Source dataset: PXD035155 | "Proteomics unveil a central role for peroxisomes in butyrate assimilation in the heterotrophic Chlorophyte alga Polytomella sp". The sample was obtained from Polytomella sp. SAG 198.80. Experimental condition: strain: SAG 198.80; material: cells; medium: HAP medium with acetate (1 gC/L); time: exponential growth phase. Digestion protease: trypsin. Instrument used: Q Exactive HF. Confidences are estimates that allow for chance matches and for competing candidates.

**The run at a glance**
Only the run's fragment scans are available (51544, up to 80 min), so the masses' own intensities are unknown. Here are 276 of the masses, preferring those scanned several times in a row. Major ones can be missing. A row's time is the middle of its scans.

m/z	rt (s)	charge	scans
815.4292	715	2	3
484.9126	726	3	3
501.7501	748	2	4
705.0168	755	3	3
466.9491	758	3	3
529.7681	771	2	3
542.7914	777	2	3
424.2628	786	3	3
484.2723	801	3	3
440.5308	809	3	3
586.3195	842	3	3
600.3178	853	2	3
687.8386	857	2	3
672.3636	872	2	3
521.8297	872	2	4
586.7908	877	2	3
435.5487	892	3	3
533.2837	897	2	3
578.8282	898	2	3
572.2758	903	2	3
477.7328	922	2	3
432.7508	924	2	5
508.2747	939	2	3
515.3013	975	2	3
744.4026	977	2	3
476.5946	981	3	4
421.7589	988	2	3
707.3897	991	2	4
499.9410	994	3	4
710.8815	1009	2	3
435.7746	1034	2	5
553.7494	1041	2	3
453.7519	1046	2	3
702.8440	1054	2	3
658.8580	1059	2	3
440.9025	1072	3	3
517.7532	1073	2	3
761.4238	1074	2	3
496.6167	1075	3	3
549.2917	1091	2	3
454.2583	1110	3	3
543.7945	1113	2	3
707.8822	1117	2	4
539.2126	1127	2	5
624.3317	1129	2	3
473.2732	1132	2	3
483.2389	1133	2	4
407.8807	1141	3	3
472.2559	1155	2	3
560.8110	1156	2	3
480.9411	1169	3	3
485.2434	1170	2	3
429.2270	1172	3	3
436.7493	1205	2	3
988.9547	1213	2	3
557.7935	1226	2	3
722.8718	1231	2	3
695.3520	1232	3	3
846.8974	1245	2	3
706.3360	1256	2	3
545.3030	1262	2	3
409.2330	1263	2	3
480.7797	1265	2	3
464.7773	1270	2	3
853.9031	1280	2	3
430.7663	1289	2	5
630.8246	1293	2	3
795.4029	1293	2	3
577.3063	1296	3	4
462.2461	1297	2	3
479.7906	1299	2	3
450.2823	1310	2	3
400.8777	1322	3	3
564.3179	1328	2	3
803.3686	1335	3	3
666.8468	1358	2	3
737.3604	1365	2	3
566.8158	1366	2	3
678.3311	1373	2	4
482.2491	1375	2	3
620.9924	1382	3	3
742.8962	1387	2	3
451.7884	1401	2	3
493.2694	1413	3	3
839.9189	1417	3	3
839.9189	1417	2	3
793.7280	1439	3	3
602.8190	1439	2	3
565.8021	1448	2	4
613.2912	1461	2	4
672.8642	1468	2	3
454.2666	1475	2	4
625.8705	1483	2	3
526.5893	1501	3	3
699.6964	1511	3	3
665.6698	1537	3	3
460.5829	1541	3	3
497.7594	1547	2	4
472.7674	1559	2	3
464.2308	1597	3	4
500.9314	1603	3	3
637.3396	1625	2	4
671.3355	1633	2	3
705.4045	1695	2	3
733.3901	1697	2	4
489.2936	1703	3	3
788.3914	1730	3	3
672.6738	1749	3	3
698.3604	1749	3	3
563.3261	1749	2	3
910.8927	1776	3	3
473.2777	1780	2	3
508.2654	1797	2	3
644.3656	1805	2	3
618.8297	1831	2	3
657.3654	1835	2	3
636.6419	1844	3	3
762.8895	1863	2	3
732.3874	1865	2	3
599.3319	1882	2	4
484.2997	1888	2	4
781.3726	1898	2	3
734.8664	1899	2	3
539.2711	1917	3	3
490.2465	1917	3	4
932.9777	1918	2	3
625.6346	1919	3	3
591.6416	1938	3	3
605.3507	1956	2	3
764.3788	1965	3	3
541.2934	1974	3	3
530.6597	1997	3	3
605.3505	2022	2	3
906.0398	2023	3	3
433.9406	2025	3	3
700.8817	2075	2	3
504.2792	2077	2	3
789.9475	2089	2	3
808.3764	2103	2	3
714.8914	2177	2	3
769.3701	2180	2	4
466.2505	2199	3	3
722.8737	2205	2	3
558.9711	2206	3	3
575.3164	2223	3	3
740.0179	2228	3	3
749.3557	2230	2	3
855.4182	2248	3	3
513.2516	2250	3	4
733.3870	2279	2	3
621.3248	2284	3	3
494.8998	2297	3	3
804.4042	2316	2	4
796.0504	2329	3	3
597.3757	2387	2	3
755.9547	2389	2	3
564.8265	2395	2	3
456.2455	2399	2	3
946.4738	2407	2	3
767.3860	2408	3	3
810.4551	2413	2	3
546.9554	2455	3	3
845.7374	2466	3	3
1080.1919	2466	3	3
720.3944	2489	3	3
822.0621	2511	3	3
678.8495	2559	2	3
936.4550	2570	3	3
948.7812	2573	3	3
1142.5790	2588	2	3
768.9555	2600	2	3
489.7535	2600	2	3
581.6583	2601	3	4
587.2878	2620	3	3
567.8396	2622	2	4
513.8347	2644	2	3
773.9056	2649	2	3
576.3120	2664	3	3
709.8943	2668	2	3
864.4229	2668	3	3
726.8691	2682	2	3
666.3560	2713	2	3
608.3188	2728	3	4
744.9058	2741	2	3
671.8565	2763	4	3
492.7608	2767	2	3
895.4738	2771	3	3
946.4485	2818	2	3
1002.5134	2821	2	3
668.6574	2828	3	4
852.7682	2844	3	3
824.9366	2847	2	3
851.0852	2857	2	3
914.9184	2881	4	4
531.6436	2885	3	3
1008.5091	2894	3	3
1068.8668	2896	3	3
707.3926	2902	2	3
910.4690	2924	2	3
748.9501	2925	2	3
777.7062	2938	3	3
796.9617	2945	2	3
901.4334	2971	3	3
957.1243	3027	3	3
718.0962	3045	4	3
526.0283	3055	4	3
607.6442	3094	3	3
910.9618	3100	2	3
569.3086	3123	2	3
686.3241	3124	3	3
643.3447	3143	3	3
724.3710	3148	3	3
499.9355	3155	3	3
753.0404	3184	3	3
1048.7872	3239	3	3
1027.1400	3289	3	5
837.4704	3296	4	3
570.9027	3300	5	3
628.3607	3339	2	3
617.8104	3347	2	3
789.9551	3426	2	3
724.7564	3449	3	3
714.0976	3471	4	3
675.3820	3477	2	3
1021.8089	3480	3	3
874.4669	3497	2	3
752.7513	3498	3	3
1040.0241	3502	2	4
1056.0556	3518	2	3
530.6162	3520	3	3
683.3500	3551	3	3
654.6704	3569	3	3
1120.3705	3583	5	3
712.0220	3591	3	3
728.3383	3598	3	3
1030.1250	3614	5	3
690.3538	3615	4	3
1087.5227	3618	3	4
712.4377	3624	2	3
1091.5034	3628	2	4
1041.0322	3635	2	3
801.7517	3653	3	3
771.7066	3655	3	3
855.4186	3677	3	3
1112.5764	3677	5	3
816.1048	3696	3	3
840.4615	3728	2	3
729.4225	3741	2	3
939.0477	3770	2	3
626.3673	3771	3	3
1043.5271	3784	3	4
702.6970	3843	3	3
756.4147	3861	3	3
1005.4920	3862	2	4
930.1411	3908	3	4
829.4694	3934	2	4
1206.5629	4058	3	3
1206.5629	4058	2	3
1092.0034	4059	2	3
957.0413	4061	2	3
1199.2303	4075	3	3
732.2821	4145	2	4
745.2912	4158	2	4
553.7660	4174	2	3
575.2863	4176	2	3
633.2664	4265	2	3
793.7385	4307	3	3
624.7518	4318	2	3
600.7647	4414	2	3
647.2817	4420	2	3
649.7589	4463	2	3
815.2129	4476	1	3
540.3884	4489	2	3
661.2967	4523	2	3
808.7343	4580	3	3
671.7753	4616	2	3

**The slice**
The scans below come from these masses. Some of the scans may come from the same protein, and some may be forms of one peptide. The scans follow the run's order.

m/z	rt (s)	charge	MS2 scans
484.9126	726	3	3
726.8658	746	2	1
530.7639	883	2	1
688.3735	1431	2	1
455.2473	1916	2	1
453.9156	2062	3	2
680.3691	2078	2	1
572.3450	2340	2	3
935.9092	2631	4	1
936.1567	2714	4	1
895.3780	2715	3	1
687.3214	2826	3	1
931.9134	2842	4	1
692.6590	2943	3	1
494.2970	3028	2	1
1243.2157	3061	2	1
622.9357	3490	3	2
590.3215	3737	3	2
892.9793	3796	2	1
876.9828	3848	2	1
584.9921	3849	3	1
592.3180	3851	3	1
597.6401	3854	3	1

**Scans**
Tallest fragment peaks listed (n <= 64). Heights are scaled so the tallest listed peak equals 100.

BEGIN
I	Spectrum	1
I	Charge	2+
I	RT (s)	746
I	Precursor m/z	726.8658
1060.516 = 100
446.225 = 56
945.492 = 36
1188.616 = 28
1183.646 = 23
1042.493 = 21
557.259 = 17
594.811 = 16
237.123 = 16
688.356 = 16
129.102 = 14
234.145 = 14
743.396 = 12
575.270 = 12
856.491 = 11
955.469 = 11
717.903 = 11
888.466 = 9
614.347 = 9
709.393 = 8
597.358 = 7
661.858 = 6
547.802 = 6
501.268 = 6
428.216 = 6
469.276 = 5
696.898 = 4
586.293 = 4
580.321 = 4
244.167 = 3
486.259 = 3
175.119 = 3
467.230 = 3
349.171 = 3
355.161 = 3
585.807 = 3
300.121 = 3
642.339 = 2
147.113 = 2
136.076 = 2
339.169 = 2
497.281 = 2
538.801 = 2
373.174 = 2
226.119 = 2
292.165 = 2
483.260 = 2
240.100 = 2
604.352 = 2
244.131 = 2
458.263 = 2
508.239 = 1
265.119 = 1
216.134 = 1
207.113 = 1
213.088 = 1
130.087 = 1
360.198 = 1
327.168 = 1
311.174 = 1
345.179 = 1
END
Marked peaks: 147.113 is y(1); 234.145 is y(2); 349.171 is y(3); 446.225 is y(4); 575.270 is y(5); 688.356 is y(6); 888.466 is y(8); 945.492 is y(9); 1060.516 is y(10); 1188.616 is y(11); 594.811 is y(11)²⁺; 265.119 is b(2); 508.239 is b(4); 129.102 is y(1)-H2O; 130.087 is y(1)-NH3; 216.134 is y(2)-H2O; 428.216 is y(4)-H2O; 557.259 is y(5)-H2O; 1042.493 is y(10)-H2O; 585.807 is y(11)-H2O²⁺; 586.293 is y(11)-NH3²⁺; 237.123 is a(2); 213.088 is int(PD); 244.131 is int(KN[Deamidated]); 292.165 is int(YK); 300.121 is int(PDS); 373.174 is int(N[Deamidated]GSI); 136.076 is immonium Y
Proposed sequence: TYKN[Deamidated]GSIIEPDSK (confident, 99%)
Source protein: Citrate synthase (PPAR00522_LOCUS15355, A0A6U0X887, Polytomella parva)

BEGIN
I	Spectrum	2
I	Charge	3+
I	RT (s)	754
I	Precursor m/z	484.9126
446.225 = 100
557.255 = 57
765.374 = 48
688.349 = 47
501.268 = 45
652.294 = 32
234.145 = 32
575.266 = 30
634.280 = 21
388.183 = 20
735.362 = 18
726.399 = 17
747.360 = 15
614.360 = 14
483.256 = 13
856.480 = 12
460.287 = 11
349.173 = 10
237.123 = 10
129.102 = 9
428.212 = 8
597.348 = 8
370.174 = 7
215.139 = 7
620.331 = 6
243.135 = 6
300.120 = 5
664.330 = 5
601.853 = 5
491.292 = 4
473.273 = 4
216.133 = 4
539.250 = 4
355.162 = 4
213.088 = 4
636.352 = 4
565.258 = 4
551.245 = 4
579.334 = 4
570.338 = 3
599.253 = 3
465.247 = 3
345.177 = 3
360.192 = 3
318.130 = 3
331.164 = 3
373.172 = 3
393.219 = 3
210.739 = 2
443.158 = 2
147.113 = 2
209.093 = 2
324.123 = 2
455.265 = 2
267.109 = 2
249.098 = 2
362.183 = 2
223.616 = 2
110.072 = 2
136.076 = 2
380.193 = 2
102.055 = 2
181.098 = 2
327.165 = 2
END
Same neutral mass as scan 1, in a different charge state and at about the same time. Recurring here: that scan's y(1), y(2), y(3), y(4), y(5) and y(6).
Marked peaks: 147.113 is y(1); 234.145 is y(2); 349.173 is y(3); 446.225 is y(4); 223.616 is y(4)²⁺; 575.266 is y(5); 688.349 is y(6); 393.219 is b(3); 565.258 is b(5); 652.294 is b(6); 765.374 is b(7); 129.102 is y(1)-H2O; 216.133 is y(2)-H2O; 331.164 is y(3)-H2O; 428.212 is y(4)-H2O; 557.255 is y(5)-H2O; 634.280 is b(6)-H2O; 747.360 is b(7)-H2O; 237.123 is a(2); 213.088 is int(PD); 215.139 is int(IE-CO); 243.135 is int(IE); 300.120 is int(PDS); 373.172 is int(N[Deamidated]GSI); 388.183 is int(KN[Deamidated]GS); 102.055 is immonium E; 136.076 is immonium Y
Proposed sequence: TYKN[Deamidated]GSIIEPDSK (fairly confident, 95%)
Source protein: Citrate synthase (PPAR00522_LOCUS15355, A0A6U0X887, Polytomella parva)

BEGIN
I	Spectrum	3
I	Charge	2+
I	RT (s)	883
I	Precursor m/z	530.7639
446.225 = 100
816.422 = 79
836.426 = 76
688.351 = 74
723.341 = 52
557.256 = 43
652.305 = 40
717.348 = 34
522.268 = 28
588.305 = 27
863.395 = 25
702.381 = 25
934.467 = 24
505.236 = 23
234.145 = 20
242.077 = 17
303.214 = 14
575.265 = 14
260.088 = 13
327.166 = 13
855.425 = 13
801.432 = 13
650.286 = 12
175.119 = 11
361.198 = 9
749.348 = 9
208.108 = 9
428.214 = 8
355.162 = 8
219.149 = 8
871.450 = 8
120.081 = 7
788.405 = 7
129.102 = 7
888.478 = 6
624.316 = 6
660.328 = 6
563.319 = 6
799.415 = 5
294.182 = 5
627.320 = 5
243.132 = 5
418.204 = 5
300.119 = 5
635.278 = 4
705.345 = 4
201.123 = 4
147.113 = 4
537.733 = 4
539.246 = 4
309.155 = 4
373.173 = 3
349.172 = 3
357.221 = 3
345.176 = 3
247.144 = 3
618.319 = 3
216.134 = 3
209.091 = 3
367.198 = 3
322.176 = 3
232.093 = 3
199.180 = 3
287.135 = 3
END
Relative to scan 2, this peptide measures about 392.20 Da lighter. Recurring here: scan 2's y(1), y(2), y(3), y(4), y(5) and y(6). Moved by the same mass: that scan's b(6) to 260.088 (b(3) here), b(7) to 373.173 (b(4) here).
Marked peaks: 147.113 is y(1); 234.145 is y(2); 349.172 is y(3); 446.225 is y(4); 575.265 is y(5); 688.351 is y(6); 801.432 is y(7); 260.088 is b(3); 373.173 is b(4); 129.102 is y(1)-H2O; 216.134 is y(2)-H2O; 428.214 is y(4)-H2O; 557.256 is y(5)-H2O; 242.077 is b(3)-H2O; 355.162 is b(4)-H2O; 232.093 is a(3); 345.176 is a(4); 300.119 is int(PDS)
Proposed sequence: N[Deamidated]GSIIEPDSK (fairly confident, 90%)
Source protein: Citrate synthase (PPAR00522_LOCUS15355, A0A6U0X887, Polytomella parva)

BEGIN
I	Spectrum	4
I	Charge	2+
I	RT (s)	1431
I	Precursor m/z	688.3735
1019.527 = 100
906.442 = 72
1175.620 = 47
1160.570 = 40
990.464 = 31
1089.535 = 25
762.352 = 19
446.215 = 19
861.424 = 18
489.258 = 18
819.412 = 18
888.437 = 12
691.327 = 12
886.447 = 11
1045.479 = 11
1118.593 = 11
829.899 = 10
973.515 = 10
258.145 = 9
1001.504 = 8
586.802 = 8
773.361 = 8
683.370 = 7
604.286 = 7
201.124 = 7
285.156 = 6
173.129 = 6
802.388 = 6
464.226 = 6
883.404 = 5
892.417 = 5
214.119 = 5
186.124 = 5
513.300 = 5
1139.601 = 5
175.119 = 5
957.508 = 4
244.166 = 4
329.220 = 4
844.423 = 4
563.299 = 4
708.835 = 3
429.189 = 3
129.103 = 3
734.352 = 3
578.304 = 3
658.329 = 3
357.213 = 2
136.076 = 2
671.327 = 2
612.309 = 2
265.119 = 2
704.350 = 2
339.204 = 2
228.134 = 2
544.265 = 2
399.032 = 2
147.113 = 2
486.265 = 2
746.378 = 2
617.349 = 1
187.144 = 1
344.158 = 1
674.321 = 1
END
Marked peaks: 175.119 is y(1); 464.226 is y(3); 563.299 is y(4); 819.412 is y(6); 906.442 is y(7); 1019.527 is y(8); 1118.593 is y(9); 1175.620 is y(10); 201.124 is b(2); 258.145 is b(3); 357.213 is b(4); 446.215 is y(3)-H2O; 674.321 is y(5)-NH3; 802.388 is y(6)-NH3; 888.437 is y(7)-H2O; 339.204 is b(4)-H2O; 173.129 is a(2); 329.220 is a(4); 228.134 is int(QV); 344.158 is int(SQQ)
Proposed sequence: SLGVLSQQVW[Oxidation]SR (leaning, 75%)
Source protein: Citrate synthase (PPAR00522_LOCUS15355, A0A6U0X887, Polytomella parva), if the peptide is right

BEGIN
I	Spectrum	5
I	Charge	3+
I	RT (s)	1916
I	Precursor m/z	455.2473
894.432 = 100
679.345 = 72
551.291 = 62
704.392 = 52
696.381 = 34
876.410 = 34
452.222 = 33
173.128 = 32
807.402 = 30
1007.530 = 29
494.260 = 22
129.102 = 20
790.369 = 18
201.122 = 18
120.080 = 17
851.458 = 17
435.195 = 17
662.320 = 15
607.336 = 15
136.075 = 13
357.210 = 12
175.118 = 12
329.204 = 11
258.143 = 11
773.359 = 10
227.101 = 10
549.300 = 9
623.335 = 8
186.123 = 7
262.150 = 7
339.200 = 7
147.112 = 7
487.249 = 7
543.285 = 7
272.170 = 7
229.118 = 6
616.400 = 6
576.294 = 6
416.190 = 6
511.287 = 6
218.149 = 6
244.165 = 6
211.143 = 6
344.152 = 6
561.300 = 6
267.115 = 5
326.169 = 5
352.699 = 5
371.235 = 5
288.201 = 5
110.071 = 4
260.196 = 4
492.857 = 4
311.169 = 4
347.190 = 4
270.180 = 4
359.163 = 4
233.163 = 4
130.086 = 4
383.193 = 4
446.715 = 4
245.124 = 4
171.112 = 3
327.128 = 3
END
Marked peaks: 175.118 is y(1); 262.150 is y(2); 452.222 is y(3); 551.291 is y(4); 679.345 is y(5); 807.402 is y(6); 894.432 is y(7); 1007.530 is y(8); 201.122 is b(2); 258.143 is b(3); 357.210 is b(4); 245.124 is y(2)-NH3; 435.195 is y(3)-NH3; 662.320 is y(5)-NH3; 339.200 is b(4)-H2O; 173.128 is a(2); 171.112 is int(LG); 270.180 is int(LGV); 344.152 is int(SQQ)
Proposed sequence: SLGVLSQQVW[Trp->Kynurenin]SR (fairly confident, 90%)
Source protein: Citrate synthase (PPAR00522_LOCUS15355, A0A6U0X887, Polytomella parva)

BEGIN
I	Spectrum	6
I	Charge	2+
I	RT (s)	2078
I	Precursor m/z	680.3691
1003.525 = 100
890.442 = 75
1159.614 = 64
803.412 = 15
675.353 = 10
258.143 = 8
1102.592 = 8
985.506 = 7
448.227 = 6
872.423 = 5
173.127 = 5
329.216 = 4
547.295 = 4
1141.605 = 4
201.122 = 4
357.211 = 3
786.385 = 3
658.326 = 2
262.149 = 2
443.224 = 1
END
Compared with scan 5, this peptide measures about 4.00 Da lighter. The peaks in common include that scan's b(2), b(3), b(4) and y(2). Moved by the same mass: scan 5's y(3) to 448.227, y(4) to 547.295, y(5) to 675.353, y(6) to 803.412, y(7) to 890.442.
Marked peaks: 262.149 is y(2); 448.227 is y(3); 547.295 is y(4); 675.353 is y(5); 803.412 is y(6); 890.442 is y(7); 1003.525 is y(8); 1102.592 is y(9); 1159.614 is y(10); 201.122 is b(2); 258.143 is b(3); 357.211 is b(4); 658.326 is y(5)-NH3; 786.385 is y(6)-NH3; 872.423 is y(7)-H2O; 985.506 is y(8)-H2O; 1141.605 is y(10)-H2O; 173.127 is a(2); 329.216 is a(4); 443.224 is int(SQQV)
Proposed sequence: SLGVLSQQVWSR (confident, 99%)
Source protein: Citrate synthase (PPAR00522_LOCUS15355, A0A6U0X887, Polytomella parva)

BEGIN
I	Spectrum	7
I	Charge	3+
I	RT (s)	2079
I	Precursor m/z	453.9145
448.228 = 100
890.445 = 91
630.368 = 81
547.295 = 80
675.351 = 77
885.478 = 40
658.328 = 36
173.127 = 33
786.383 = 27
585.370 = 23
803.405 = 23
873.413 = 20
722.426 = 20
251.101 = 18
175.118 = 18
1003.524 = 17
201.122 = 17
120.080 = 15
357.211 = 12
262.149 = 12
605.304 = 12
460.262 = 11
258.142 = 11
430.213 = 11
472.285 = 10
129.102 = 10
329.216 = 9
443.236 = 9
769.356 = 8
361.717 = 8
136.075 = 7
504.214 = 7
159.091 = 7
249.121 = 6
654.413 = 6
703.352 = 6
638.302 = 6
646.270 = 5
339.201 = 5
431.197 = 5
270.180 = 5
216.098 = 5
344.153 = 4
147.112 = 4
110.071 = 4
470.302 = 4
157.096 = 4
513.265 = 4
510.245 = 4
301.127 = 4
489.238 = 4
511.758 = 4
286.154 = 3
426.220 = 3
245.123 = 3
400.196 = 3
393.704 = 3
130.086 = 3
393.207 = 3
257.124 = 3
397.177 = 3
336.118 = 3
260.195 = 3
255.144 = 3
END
Same neutral mass as scan 6, at another charge and at about the same time. Shared peaks include that scan's b(4), y(2), y(3), y(4), y(5), y(6), y(7) and y(8).
Marked peaks: 175.118 is y(1); 262.149 is y(2); 448.228 is y(3); 547.295 is y(4); 675.351 is y(5); 803.405 is y(6); 890.445 is y(7); 1003.524 is y(8); 201.122 is b(2); 258.142 is b(3); 357.211 is b(4); 245.123 is y(2)-NH3; 430.213 is y(3)-H2O; 431.197 is y(3)-NH3; 658.328 is y(5)-NH3; 786.383 is y(6)-NH3; 393.207 is y(6)-H2O²⁺; 873.413 is y(7)-NH3; 339.201 is b(4)-H2O; 173.127 is a(2); 329.216 is a(4); 129.102 is int(GV-CO); 157.096 is int(GV); 216.098 is int(SQ); 257.124 is int(QQ); 270.180 is int(LGV); 286.154 is int(VW); 344.153 is int(SQQ); 159.091 is immonium W
Proposed sequence: SLGVLSQQVWSR (confident, 99%)
Source protein: Citrate synthase (PPAR00522_LOCUS15355, A0A6U0X887, Polytomella parva)

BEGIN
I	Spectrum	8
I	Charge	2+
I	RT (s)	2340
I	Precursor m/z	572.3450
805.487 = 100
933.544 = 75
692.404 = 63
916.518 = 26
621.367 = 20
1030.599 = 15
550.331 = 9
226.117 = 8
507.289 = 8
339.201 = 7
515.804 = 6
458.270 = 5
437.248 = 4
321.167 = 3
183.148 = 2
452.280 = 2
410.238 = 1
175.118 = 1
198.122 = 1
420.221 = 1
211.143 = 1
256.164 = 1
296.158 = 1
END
Marked peaks: 175.118 is y(1); 437.248 is y(3); 550.331 is y(4); 621.367 is y(5); 692.404 is y(6); 805.487 is y(7); 933.544 is y(8); 1030.599 is y(9); 515.804 is y(9)²⁺; 211.143 is b(2); 339.201 is b(3); 452.280 is b(4); 420.221 is y(3)-NH3; 916.518 is y(8)-NH3; 507.289 is y(9)-NH3²⁺; 183.148 is a(2); 198.122 is int(PQ-CO); 226.117 is int(PQ); 256.164 is int(LAA); 410.238 is int(PQLA)
Proposed sequence: LPQLAAIVYR (confident, 99%)
Source protein: Citrate synthase (PPAR00522_LOCUS15355, A0A6U0X887, Polytomella parva)

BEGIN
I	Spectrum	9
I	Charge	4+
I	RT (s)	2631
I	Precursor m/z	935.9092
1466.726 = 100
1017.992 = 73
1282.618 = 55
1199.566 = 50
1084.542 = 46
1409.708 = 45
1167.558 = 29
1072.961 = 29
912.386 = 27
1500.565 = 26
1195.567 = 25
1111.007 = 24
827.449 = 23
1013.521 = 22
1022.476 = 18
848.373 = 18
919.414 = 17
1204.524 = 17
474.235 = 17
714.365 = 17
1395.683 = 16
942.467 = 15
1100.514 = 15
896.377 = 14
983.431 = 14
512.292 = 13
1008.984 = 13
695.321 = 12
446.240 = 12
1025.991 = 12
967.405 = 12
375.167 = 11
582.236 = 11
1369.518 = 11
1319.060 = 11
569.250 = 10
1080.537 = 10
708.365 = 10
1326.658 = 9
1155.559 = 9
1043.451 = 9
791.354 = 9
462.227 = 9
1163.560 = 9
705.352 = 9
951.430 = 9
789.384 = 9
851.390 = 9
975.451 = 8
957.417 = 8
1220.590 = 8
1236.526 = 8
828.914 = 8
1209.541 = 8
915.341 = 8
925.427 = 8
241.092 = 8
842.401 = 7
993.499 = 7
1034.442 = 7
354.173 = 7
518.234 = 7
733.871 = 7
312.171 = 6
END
Marked peaks: 582.236 is y(4); 695.321 is y(5); 912.386 is y(7); 915.341 is y(15)²⁺; 1236.526 is y(21)²⁺; 1209.541 is y(32)³⁺; 791.354 is y(6)-CH4SO; 848.373 is y(7)-CH4SO; 919.414 is y(8)-CH4SO; 1034.442 is y(9)-CH4SO; 241.092 is b(3)-H2O; 354.173 is b(4)-H2O; 1080.537 is b(20)-NH3²⁺
Proposed sequence: NGSIIEPDSKLDWAANLSHQMGYDDAGC[Carbamidomethyl]IEM[Oxidation]MR (doubtful, 30%); alternatively NGSIIEPDSKLDWAANLSHQMGYDDAGC[Carbamidomethyl]IEMM[Oxidation]R (doubtful, 25%); alternatively NGSIIEPDSKLDWAANLSHQM[Oxidation]GYDDAGC[Carbamidomethyl]IEMMR (doubtful, 5%)
The doubt is over which residue is modified.
Source protein: Citrate synthase (PPAR00522_LOCUS15355, A0A6U0X887, Polytomella parva), if the peptide is right

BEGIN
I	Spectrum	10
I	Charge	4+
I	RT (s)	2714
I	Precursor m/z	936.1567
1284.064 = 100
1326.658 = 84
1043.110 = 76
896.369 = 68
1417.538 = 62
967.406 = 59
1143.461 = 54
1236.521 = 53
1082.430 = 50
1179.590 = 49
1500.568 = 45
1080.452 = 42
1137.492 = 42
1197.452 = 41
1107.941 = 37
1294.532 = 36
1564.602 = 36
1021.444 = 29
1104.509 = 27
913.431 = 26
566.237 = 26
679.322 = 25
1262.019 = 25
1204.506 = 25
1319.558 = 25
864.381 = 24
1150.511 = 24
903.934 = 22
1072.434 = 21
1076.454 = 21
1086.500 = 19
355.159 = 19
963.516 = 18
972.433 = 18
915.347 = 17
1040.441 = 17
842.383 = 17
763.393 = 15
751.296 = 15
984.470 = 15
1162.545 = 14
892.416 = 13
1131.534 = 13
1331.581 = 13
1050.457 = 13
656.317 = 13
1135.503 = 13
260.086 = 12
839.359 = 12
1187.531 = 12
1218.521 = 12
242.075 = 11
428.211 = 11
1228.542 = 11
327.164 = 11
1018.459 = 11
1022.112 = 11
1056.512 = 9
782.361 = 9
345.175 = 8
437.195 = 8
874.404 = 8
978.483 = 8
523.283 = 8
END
Marked peaks: 437.195 is y(3); 566.237 is y(4); 679.322 is y(5); 839.359 is y(6); 896.369 is y(7); 967.406 is y(8); 1082.430 is y(9); 1197.452 is y(10); 1417.538 is y(12); 915.347 is y(15)²⁺; 1072.434 is y(18)²⁺; 1107.941 is y(19)²⁺; 1143.461 is y(20)²⁺; 1236.521 is y(21)²⁺; 1043.110 is y(27)³⁺; 260.086 is b(3); 913.431 is b(17)²⁺; 1500.568 is y(13)-CH4SO; 1204.506 is y(21)-CH4SO²⁺; 242.075 is b(3)-H2O; 355.159 is b(4)-H2O; 428.211 is int(PDSK); 656.317 is int(PDSKLD)
Proposed sequence: N[Deamidated]GSIIEPDSKLDWAANLSHQM[Oxidation]GYDDAGC[Carbamidomethyl]IEMMR (fairly confident, 90%)
Source protein: Citrate synthase (PPAR00522_LOCUS15355, A0A6U0X887, Polytomella parva)

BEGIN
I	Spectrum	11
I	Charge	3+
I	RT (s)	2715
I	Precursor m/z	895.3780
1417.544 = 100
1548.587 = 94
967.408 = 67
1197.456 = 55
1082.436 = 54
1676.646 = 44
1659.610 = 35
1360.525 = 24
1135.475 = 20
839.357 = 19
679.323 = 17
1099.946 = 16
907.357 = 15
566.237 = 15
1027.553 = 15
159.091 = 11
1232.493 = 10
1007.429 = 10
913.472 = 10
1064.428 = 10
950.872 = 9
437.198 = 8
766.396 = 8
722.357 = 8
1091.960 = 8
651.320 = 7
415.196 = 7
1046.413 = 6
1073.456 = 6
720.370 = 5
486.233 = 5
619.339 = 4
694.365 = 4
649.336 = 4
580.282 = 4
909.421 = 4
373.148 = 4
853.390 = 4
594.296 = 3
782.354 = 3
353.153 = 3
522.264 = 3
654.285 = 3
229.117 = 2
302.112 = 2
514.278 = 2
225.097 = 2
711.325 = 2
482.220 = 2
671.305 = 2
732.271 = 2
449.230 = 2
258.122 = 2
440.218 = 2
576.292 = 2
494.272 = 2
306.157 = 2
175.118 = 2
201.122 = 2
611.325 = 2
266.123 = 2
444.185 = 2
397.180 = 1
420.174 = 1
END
Relative to scan 10, this peptide measures about 1057.49 Da lighter. Recurring here: that scan's y(3), y(4), y(5), y(6), y(8), y(9), y(10) and y(12).
Marked peaks: 175.118 is y(1); 306.157 is y(2); 437.198 is y(3); 566.237 is y(4); 679.323 is y(5); 839.357 is y(6); 967.408 is y(8); 1082.436 is y(9); 1197.456 is y(10); 1360.525 is y(11); 1417.544 is y(12); 1548.587 is y(13); 1676.646 is y(14); 907.357 is y(15)²⁺; 950.872 is y(16)²⁺; 1064.428 is y(18)²⁺; 1099.946 is y(19)²⁺; 1135.475 is y(20)²⁺; 229.117 is b(2); 415.196 is b(3); 486.233 is b(4); 671.305 is b(6); 420.174 is y(3)-NH3; 1659.610 is y(14)-NH3; 397.180 is b(3)-H2O; 654.285 is b(6)-NH3; 766.396 is b(7)-H2O; 201.122 is a(2); 225.097 is int(SH); 258.122 is int(WA); 266.123 is int(HQ); 302.112 is int(DW); 353.153 is int(SHQ); 373.148 is int(DWA); 444.185 is int(DWAA); 159.091 is immonium W
Proposed sequence: LDWAANLSHQMGYDDAGC[Carbamidomethyl]IEMMR (confident, 99%)
Source protein: Citrate synthase (PPAR00522_LOCUS15355, A0A6U0X887, Polytomella parva)

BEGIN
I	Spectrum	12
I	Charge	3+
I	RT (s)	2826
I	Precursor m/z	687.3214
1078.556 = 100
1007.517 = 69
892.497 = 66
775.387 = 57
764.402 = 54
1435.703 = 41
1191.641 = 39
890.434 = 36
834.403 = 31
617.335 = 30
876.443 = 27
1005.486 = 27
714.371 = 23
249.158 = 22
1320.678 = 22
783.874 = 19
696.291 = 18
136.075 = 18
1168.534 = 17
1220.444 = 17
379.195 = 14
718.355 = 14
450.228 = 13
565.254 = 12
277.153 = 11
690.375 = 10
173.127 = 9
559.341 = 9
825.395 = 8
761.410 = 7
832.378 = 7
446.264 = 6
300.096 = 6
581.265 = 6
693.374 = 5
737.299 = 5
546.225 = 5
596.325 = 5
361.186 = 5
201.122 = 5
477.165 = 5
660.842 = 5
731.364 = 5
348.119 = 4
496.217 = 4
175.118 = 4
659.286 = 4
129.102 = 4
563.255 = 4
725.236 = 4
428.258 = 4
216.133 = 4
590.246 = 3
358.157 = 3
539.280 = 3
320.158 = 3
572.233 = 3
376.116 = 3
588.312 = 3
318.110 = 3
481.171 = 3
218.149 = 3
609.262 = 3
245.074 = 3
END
Marked peaks: 218.149 is y(2); 559.341 is y(5); 690.375 is y(6); 761.410 is y(7); 876.443 is y(8); 1005.486 is y(9); 1168.534 is y(10); 216.133 is b(2); 379.195 is b(3); 581.265 is b(4); 696.291 is b(5); 129.102 is y(1)-H2O; 201.122 is y(2)-NH3; 832.378 is y(14)-H2O²⁺; 361.186 is b(3)-H2O; 563.255 is b(4)-H2O; 136.075 is immonium Y
Proposed sequence: SKYW[Oxidation]DPVYEDAMDLIAK (fairly confident, 90%)
Source protein: Citrate synthase (PPAR00522_LOCUS15355, A0A6U0X887, Polytomella parva)

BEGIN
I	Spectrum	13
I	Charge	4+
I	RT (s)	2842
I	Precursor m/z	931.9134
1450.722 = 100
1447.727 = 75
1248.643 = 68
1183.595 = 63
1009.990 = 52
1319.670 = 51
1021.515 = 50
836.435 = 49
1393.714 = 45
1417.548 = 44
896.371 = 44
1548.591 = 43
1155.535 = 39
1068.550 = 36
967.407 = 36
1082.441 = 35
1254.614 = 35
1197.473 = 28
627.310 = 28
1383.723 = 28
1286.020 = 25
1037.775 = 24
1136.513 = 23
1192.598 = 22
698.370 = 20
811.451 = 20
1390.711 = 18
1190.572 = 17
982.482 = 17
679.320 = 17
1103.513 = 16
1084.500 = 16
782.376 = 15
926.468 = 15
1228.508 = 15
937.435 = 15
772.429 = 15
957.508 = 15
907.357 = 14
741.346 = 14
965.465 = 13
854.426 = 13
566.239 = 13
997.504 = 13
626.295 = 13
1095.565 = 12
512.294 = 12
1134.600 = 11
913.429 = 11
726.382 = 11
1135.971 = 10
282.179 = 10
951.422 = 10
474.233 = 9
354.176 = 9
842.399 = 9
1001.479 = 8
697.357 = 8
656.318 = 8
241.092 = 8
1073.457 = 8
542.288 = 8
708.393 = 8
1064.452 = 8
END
Compared with scan 11, the neutral mass is about 1040.51 Da heavier. The peaks in common include scan 11's y(5), y(8), y(9), y(10), y(12), y(13), y(15)²⁺ and y(18)²⁺.
Marked peaks: 566.239 is y(4); 679.320 is y(5); 896.371 is y(7); 967.407 is y(8); 1082.441 is y(9); 1197.473 is y(10); 1417.548 is y(12); 1548.591 is y(13); 907.357 is y(15)²⁺; 1064.452 is y(18)²⁺; 1228.508 is y(21)²⁺; 1286.020 is y(22)²⁺; 1037.775 is y(27)³⁺; 913.429 is b(9); 241.092 is b(3)-H2O; 354.176 is b(4)-H2O; 656.318 is int(PDSKLD)
Proposed sequence: NGSIIEPDSKLDWAANLSHQMGYDDAGC[Carbamidomethyl]IEMMR (fairly confident, 90%)
Source protein: Citrate synthase (PPAR00522_LOCUS15355, A0A6U0X887, Polytomella parva)

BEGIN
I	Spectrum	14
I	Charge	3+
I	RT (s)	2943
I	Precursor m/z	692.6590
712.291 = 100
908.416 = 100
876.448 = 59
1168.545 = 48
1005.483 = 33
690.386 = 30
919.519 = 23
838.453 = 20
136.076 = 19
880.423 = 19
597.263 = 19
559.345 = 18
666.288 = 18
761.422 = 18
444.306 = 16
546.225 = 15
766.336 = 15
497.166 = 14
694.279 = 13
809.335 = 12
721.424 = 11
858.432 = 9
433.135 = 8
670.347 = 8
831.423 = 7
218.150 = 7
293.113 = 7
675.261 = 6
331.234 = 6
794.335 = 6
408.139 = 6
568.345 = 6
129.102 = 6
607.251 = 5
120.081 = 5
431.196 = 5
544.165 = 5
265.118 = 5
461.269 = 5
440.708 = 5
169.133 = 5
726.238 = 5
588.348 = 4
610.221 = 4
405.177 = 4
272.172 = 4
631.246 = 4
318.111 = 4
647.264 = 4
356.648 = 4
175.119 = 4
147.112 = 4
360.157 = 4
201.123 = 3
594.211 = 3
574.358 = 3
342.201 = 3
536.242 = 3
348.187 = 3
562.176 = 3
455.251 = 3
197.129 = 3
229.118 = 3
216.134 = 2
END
Compared with scan 12, this peptide measures about 16.01 Da heavier. Recurring here: that scan's b(2), y(2), y(5), y(6), y(7), y(8), y(9) and y(10). Shifted by that mass: scan 12's b(4) to 597.263, b(5) to 712.291.
Marked peaks: 147.112 is y(1); 218.150 is y(2); 331.234 is y(3); 559.345 is y(5); 690.386 is y(6); 761.422 is y(7); 876.448 is y(8); 1005.483 is y(9); 1168.545 is y(10); 216.134 is b(2); 597.263 is b(4); 712.291 is b(5); 356.648 is b(5)²⁺; 809.335 is b(6); 405.177 is b(6)²⁺; 908.416 is b(7); 536.242 is b(8)²⁺; 129.102 is y(1)-H2O; 201.123 is y(2)-NH3; 858.432 is y(8)-H2O; 694.279 is b(5)-H2O; 880.423 is a(7); 169.133 is int(PV-CO); 197.129 is int(PV); 229.118 is int(DL); 265.118 is int(YE-CO); 293.113 is int(YE); 318.111 is int(DAM); 342.201 is int(DLI); 360.157 is int(MDL); 408.139 is int(YED); 431.196 is int(AMDL); 433.135 is int(DAMD); 497.166 is int(YW[Dioxidation]D); 136.076 is immonium Y
Proposed sequence: SKYW[Dioxidation]DPVYEDAMDLIAK (fairly confident, 90%)
Source protein: Citrate synthase (PPAR00522_LOCUS15355, A0A6U0X887, Polytomella parva)

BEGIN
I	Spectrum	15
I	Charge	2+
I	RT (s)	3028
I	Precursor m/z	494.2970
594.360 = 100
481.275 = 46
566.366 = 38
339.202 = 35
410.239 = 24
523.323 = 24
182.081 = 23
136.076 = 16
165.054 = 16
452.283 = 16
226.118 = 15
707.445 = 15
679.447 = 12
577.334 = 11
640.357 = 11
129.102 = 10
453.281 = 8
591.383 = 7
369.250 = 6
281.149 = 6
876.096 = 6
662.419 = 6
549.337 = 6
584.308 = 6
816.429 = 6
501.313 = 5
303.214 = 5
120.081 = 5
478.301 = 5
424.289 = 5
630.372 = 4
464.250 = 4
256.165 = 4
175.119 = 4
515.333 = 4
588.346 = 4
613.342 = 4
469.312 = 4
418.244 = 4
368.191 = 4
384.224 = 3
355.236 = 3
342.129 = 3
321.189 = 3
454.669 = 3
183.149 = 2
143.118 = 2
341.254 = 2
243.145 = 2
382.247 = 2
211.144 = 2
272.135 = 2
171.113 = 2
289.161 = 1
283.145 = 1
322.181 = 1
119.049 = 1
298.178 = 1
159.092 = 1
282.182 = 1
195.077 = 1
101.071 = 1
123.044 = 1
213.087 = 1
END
Against scan 8, the neutral mass is about 156.10 Da lighter. The peaks in common include that scan's b(2), b(3) and b(4). Shifted by that mass: scan 8's y(3) to 281.149 (y(2) here).
Marked peaks: 182.081 is y(1); 281.149 is y(2); 211.144 is b(2); 339.202 is b(3); 452.283 is b(4); 523.323 is b(5); 594.360 is b(6); 707.445 is b(7); 321.189 is b(3)-H2O; 577.334 is b(6)-NH3; 183.149 is a(2); 424.289 is a(4); 566.366 is a(6); 679.447 is a(7); 226.118 is int(PQ); 256.165 is int(LAA); 355.236 is int(AAIV); 369.250 is int(LAAI); 384.224 is int(QLAA); 410.239 is int(PQLA); 481.275 is int(PQLAA); 101.071 is immonium Q; 136.076 is immonium Y
Proposed sequence: LPQLAAIVY (confident, 99%)
Source protein: Citrate synthase (PPAR00522_LOCUS15355, A0A6U0X887, Polytomella parva)

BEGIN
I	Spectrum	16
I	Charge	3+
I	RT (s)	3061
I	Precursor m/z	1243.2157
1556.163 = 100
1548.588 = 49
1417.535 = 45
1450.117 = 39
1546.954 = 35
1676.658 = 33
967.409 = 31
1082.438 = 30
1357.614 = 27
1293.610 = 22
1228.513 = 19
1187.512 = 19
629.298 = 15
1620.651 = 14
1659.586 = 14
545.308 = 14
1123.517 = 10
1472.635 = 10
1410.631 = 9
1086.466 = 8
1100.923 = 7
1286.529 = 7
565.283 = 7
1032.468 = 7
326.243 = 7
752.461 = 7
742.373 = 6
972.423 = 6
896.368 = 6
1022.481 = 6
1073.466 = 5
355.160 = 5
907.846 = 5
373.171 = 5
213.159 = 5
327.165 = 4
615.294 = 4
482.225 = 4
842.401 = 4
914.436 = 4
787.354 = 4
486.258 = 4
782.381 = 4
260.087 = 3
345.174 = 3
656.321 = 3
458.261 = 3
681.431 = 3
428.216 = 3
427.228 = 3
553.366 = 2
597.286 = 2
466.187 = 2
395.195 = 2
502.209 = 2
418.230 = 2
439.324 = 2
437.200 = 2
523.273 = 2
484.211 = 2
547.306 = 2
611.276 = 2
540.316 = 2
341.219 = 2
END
Marked peaks: 437.200 is y(3); 896.368 is y(7); 967.409 is y(8); 484.211 is y(8)²⁺; 1082.438 is y(9); 1417.535 is y(12); 1548.588 is y(13); 1676.658 is y(14); 1228.513 is y(21)²⁺; 1450.117 is y(25)²⁺; 1556.163 is y(27)²⁺; 260.087 is b(3); 373.171 is b(4); 486.258 is b(5); 615.294 is b(6); 355.160 is b(4)-H2O; 597.286 is b(6)-H2O; 345.174 is a(4); 458.261 is a(5); 428.216 is int(PDSK); 656.321 is int(PDSKLD)
Proposed sequence: N[Deamidated]GSIIEPDSKLDWAANLSHQMGYDDAGC[Carbamidomethyl]IEMMR at M+2 (fairly confident, 90%)
Source protein: Citrate synthase (PPAR00522_LOCUS15355, A0A6U0X887, Polytomella parva)

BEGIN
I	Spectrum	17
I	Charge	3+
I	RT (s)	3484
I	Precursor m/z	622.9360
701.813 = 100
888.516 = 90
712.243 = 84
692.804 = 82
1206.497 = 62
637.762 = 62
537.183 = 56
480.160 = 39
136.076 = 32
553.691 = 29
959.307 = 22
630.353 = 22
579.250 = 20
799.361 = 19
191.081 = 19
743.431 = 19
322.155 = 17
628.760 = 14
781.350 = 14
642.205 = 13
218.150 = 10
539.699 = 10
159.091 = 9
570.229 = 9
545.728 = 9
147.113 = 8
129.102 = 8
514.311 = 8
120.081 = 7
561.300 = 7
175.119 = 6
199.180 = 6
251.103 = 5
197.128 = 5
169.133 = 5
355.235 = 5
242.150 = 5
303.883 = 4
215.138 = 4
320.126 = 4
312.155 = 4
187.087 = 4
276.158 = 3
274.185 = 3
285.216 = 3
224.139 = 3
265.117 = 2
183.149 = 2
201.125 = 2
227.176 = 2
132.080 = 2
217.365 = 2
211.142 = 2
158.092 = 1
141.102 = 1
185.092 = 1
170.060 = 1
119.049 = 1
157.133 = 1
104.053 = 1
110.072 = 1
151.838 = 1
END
Marked peaks: 147.113 is y(1); 218.150 is y(2); 799.361 is y(7); 1206.497 is y(10); 701.813 is y(12)²⁺; 129.102 is y(1)-H2O; 201.125 is y(2)-NH3; 781.350 is y(7)-H2O; 692.804 is y(12)-H2O²⁺; 322.155 is a(2); 312.155 is int(DPV); 104.053 is immonium M; 136.076 is immonium Y; 159.091 is immonium W
Proposed sequence: YWDPVYEDAMDLIAK with a calcium ion in place of two protons (+37.947 Da) (unlocalised) (tentative, 40%)
Source protein: Citrate synthase (PPAR00522_LOCUS15355, A0A6U0X887, Polytomella parva), if the peptide is right

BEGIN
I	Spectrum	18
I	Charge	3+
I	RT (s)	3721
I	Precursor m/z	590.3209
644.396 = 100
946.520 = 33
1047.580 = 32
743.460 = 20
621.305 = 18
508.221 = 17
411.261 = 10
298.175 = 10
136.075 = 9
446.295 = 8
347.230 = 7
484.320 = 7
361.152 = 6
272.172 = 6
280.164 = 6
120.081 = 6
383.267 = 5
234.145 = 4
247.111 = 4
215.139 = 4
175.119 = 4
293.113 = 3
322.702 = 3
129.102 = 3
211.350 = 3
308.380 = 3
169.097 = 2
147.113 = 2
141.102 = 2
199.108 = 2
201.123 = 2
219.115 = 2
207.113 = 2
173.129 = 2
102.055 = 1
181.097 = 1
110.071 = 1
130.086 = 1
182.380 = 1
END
Marked peaks: 147.113 is y(1); 234.145 is y(2); 347.230 is y(3); 446.295 is y(4); 644.396 is y(6); 322.702 is y(6)²⁺; 743.460 is y(7); 247.111 is b(2); 361.152 is b(3); 508.221 is b(4); 621.305 is b(5); 129.102 is y(1)-H2O; 130.086 is y(1)-NH3; 215.139 is y(4)-NH3²⁺; 219.115 is a(2); 173.129 is int(TV-CO); 181.097 is int(PT-H2O); 199.108 is int(PT); 201.123 is int(TV); 280.164 is int(VPT-H2O); 293.113 is int(YE); 298.175 is int(VPT); 411.261 is int(IVPT); 102.055 is immonium E; 120.081 is immonium F; 136.075 is immonium Y
Proposed sequence: M[Oxidation]VNFLYEIVPTVLSK (confident, 99%)
Source protein: Citrate synthase (PPAR00522_LOCUS15355, A0A6U0X887, Polytomella parva)

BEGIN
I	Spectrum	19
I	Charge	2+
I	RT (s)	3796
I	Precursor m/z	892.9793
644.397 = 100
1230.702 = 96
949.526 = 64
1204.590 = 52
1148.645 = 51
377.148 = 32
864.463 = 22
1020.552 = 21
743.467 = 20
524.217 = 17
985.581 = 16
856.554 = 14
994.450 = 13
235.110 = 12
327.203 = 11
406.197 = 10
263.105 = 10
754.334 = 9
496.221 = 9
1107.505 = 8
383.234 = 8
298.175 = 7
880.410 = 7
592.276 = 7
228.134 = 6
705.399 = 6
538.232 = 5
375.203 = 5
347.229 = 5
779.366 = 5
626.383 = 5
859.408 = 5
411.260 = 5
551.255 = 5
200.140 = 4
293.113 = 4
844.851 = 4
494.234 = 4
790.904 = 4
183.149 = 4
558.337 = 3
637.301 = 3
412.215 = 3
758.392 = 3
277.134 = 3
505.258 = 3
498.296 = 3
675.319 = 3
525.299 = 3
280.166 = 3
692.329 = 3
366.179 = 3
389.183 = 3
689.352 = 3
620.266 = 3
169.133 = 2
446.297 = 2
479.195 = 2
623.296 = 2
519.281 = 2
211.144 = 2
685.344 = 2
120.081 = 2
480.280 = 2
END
Compared with scan 18, this peptide measures about 16.00 Da heavier. Recurring here: scan 18's y(3), y(4), y(6) and y(7). Moved by the same mass: scan 18's b(3) to 377.148, b(4) to 524.217, b(5) to 637.301.
Marked peaks: 347.229 is y(3); 446.297 is y(4); 644.397 is y(6); 743.467 is y(7); 856.554 is y(8); 1148.645 is y(10); 263.105 is b(2); 377.148 is b(3); 524.217 is b(4); 637.301 is b(5); 626.383 is y(6)-H2O; 235.110 is a(2); 496.221 is a(4); 280.166 is int(VPT-H2O); 298.175 is int(VPT); 375.203 is int(NFL); 406.197 is int(LYE); 411.260 is int(IVPT); 498.296 is int(PTVLS); 519.281 is int(LYEI); 120.081 is immonium F
Proposed sequence: M[Dioxidation]VNFLYEIVPTVLSK (fairly confident, 85%)
Source protein: Citrate synthase (PPAR00522_LOCUS15355, A0A6U0X887, Polytomella parva)

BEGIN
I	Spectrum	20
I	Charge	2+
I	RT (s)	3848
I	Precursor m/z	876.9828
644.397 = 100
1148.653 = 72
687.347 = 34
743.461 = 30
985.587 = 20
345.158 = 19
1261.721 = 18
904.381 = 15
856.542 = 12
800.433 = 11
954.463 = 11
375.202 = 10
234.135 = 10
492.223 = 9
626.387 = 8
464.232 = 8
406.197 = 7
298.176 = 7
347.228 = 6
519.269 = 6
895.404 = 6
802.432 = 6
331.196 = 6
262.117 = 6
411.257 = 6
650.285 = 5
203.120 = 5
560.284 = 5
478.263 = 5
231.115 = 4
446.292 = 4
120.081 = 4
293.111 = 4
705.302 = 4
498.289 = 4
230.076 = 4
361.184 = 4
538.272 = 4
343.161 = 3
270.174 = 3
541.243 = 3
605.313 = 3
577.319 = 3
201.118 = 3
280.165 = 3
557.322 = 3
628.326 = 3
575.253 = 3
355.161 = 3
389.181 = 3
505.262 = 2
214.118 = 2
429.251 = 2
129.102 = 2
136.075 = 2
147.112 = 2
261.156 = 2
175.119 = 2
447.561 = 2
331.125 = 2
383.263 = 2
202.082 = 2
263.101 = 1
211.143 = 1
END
Compared with scan 18, this peptide measures about 15.99 Da lighter. Recurring here: that scan's y(1), y(3), y(4), y(6) and y(7). Moved by the same mass: scan 18's b(2) to 231.115, b(3) to 345.158, b(4) to 492.223, b(5) to 605.313.
Marked peaks: 147.112 is y(1); 347.228 is y(3); 446.292 is y(4); 644.397 is y(6); 743.461 is y(7); 856.542 is y(8); 985.587 is y(9); 1148.653 is y(10); 1261.721 is y(11); 231.115 is b(2); 345.158 is b(3); 492.223 is b(4); 605.313 is b(5); 129.102 is y(1)-H2O; 626.387 is y(6)-H2O; 203.120 is a(2); 464.232 is a(4); 214.118 is int(VN); 262.117 is int(NF); 280.165 is int(VPT-H2O); 293.111 is int(YE); 298.176 is int(VPT); 361.184 is int(VNF); 375.202 is int(NFL); 406.197 is int(LYE); 411.257 is int(IVPT); 498.289 is int(PTVLS); 505.262 is int(YEIV); 120.081 is immonium F; 136.075 is immonium Y
Proposed sequence: MVNFLYEIVPTVLSK (confident, 99%)
Source protein: Citrate synthase (PPAR00522_LOCUS15355, A0A6U0X887, Polytomella parva)

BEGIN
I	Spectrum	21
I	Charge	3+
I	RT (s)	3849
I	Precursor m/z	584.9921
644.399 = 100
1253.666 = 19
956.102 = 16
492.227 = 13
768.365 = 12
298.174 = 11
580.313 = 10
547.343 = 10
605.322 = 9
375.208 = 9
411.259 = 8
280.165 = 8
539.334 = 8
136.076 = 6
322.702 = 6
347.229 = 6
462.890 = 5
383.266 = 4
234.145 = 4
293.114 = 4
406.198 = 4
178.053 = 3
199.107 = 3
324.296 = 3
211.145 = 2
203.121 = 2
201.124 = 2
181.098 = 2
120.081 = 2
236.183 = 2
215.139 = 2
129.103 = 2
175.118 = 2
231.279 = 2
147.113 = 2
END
Same neutral mass as scan 20, at another charge and at about the same time. Shared peaks include that scan's b(4), y(1), y(3) and y(6).
Marked peaks: 147.113 is y(1); 234.145 is y(2); 347.229 is y(3); 547.343 is y(5); 644.399 is y(6); 322.702 is y(6)²⁺; 492.227 is b(4); 129.103 is y(1)-H2O; 215.139 is y(4)-NH3²⁺; 203.121 is a(2); 181.098 is int(PT-H2O); 199.107 is int(PT); 201.124 is int(TV); 280.165 is int(VPT-H2O); 293.114 is int(YE); 298.174 is int(VPT); 406.198 is int(LYE); 411.259 is int(IVPT); 120.081 is immonium F; 136.076 is immonium Y
Proposed sequence: MVNFLYEIVPTVLSK (confident, 99%)
Source protein: Citrate synthase (PPAR00522_LOCUS15355, A0A6U0X887, Polytomella parva)

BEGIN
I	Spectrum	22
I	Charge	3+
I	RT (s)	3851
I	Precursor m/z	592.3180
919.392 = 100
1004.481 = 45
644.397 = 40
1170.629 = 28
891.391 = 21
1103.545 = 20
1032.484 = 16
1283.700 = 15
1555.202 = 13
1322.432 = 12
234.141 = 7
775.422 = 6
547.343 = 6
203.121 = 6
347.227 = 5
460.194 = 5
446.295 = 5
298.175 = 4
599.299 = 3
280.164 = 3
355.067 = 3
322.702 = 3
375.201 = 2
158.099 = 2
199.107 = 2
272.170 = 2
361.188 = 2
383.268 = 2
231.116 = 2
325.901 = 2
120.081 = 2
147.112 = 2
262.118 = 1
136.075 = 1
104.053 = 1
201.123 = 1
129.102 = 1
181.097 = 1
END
Against scan 21, the neutral mass is about 21.98 Da heavier. Recurring here: scan 21's y(1), y(2), y(3), y(5), y(6) and y(6)²⁺.
Marked peaks: 147.112 is y(1); 234.141 is y(2); 347.227 is y(3); 446.295 is y(4); 547.343 is y(5); 644.397 is y(6); 322.702 is y(6)²⁺; 1170.629 is y(10); 1283.700 is y(11); 231.116 is b(2); 919.392 is b(7); 1032.484 is b(8); 129.102 is y(1)-H2O; 203.121 is a(2); 1004.481 is a(8); 181.097 is int(PT-H2O); 199.107 is int(PT); 201.123 is int(TV); 262.118 is int(NF); 280.164 is int(VPT-H2O); 298.175 is int(VPT); 361.188 is int(VNF); 375.201 is int(NFL); 104.053 is immonium M; 120.081 is immonium F; 136.075 is immonium Y
Proposed sequence: MVNFLYEIVPTVLSK with a sodium ion in place of a proton (+21.982 Da); the site is not settled (fairly confident, 90%)
Source protein: Citrate synthase (PPAR00522_LOCUS15355, A0A6U0X887, Polytomella parva)

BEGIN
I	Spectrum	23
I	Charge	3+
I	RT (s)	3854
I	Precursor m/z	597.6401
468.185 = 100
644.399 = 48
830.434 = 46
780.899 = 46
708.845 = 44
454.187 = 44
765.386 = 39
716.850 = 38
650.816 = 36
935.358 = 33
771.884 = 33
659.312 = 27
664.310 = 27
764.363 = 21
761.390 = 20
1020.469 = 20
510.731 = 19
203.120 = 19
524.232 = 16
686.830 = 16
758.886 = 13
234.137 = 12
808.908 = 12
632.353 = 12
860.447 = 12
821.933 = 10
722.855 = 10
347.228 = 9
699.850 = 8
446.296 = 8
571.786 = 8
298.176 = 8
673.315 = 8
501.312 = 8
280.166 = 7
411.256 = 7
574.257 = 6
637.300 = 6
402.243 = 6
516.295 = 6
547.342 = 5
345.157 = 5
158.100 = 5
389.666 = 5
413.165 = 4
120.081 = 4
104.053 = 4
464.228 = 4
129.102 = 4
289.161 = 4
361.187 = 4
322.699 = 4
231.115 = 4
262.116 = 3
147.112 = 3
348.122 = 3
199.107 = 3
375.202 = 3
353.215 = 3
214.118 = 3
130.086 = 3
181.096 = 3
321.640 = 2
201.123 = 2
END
Against scan 21, the neutral mass is about 37.94 Da heavier. Shared peaks include that scan's y(1), y(3), y(5), y(6) and y(6)²⁺.
Marked peaks: 147.112 is y(1); 347.228 is y(3); 446.296 is y(4); 547.342 is y(5); 644.399 is y(6); 322.699 is y(6)²⁺; 780.899 is y(13)²⁺; 830.434 is y(14)²⁺; 231.115 is b(2); 345.157 is b(3); 935.358 is b(7); 129.102 is y(1)-H2O; 130.086 is y(1)-NH3; 771.884 is y(13)-H2O²⁺; 821.933 is y(14)-NH3²⁺; 203.120 is a(2); 280.166 is int(VPT-H2O); 298.176 is int(VPT); 361.187 is int(VNF); 375.202 is int(NFL); 411.256 is int(IVPT); 104.053 is immonium M; 120.081 is immonium F
Proposed sequence: MVNFLYEIVPTVLSK with a potassium ion in place of a proton (+37.956 Da); the site is not settled (fairly confident, 90%)
Source protein: Citrate synthase (PPAR00522_LOCUS15355, A0A6U0X887, Polytomella parva)

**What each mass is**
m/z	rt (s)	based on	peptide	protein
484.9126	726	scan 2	TYKN[Deamidated]GSIIEPDSK	Citrate synthase (A0A6U0X887)
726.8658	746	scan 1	TYKN[Deamidated]GSIIEPDSK	Citrate synthase (A0A6U0X887)
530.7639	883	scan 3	N[Deamidated]GSIIEPDSK	Citrate synthase (A0A6U0X887)
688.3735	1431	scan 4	SLGVLSQQVW[Oxidation]SR (uncertain)	Citrate synthase (A0A6U0X887), if the peptide is right
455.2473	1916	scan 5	SLGVLSQQVW[Trp->Kynurenin]SR	Citrate synthase (A0A6U0X887)
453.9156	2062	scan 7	SLGVLSQQVWSR	Citrate synthase (A0A6U0X887)
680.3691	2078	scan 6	SLGVLSQQVWSR	Citrate synthase (A0A6U0X887)
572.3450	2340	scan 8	LPQLAAIVYR	Citrate synthase (A0A6U0X887)
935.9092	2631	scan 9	NGSIIEPDSKLDWAANLSHQMGYDDAGC[Carbamidomethyl]IEM[Oxidation]MR (only a guess)	Citrate synthase (A0A6U0X887), if the peptide is right
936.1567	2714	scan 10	N[Deamidated]GSIIEPDSKLDWAANLSHQM[Oxidation]GYDDAGC[Carbamidomethyl]IEMMR	Citrate synthase (A0A6U0X887)
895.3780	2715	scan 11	LDWAANLSHQMGYDDAGC[Carbamidomethyl]IEMMR	Citrate synthase (A0A6U0X887)
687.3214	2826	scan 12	SKYW[Oxidation]DPVYEDAMDLIAK	Citrate synthase (A0A6U0X887)
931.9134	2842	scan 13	NGSIIEPDSKLDWAANLSHQMGYDDAGC[Carbamidomethyl]IEMMR	Citrate synthase (A0A6U0X887)
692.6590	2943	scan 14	SKYW[Dioxidation]DPVYEDAMDLIAK	Citrate synthase (A0A6U0X887)
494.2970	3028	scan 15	LPQLAAIVY	Citrate synthase (A0A6U0X887)
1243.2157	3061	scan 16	N[Deamidated]GSIIEPDSKLDWAANLSHQMGYDDAGC[Carbamidomethyl]IEMMR at M+2	Citrate synthase (A0A6U0X887)
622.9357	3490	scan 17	YWDPVYEDAMDLIAK with a calcium ion in place of two protons (+37.947 Da); the site is not settled (only a guess)	Citrate synthase (A0A6U0X887), if the peptide is right
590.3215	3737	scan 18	M[Oxidation]VNFLYEIVPTVLSK	Citrate synthase (A0A6U0X887)
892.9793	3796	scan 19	M[Dioxidation]VNFLYEIVPTVLSK	Citrate synthase (A0A6U0X887)
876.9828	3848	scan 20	MVNFLYEIVPTVLSK	Citrate synthase (A0A6U0X887)
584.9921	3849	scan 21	MVNFLYEIVPTVLSK	Citrate synthase (A0A6U0X887)
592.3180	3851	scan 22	MVNFLYEIVPTVLSK, carrying a sodium ion in place of a proton (+21.982 Da) at an undetermined site	Citrate synthase (A0A6U0X887)
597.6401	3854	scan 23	MVNFLYEIVPTVLSK plus a potassium ion in place of a proton (+37.956 Da), site not determined	Citrate synthase (A0A6U0X887)

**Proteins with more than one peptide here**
- Scans 1, 2, 3, 5, 6, 7, 8, 10, 11, 12, 13, 14, 15, 16, 18, 19, 20, 21, 22 and 23: 9 peptides of Citrate synthase (PPAR00522_LOCUS15355, A0A6U0X887, Polytomella parva). These scans cover residues 194-220, 222-257, 377-391 and 430-441 of its 463 residues. Scans 4, 9 and 17 may belong here too.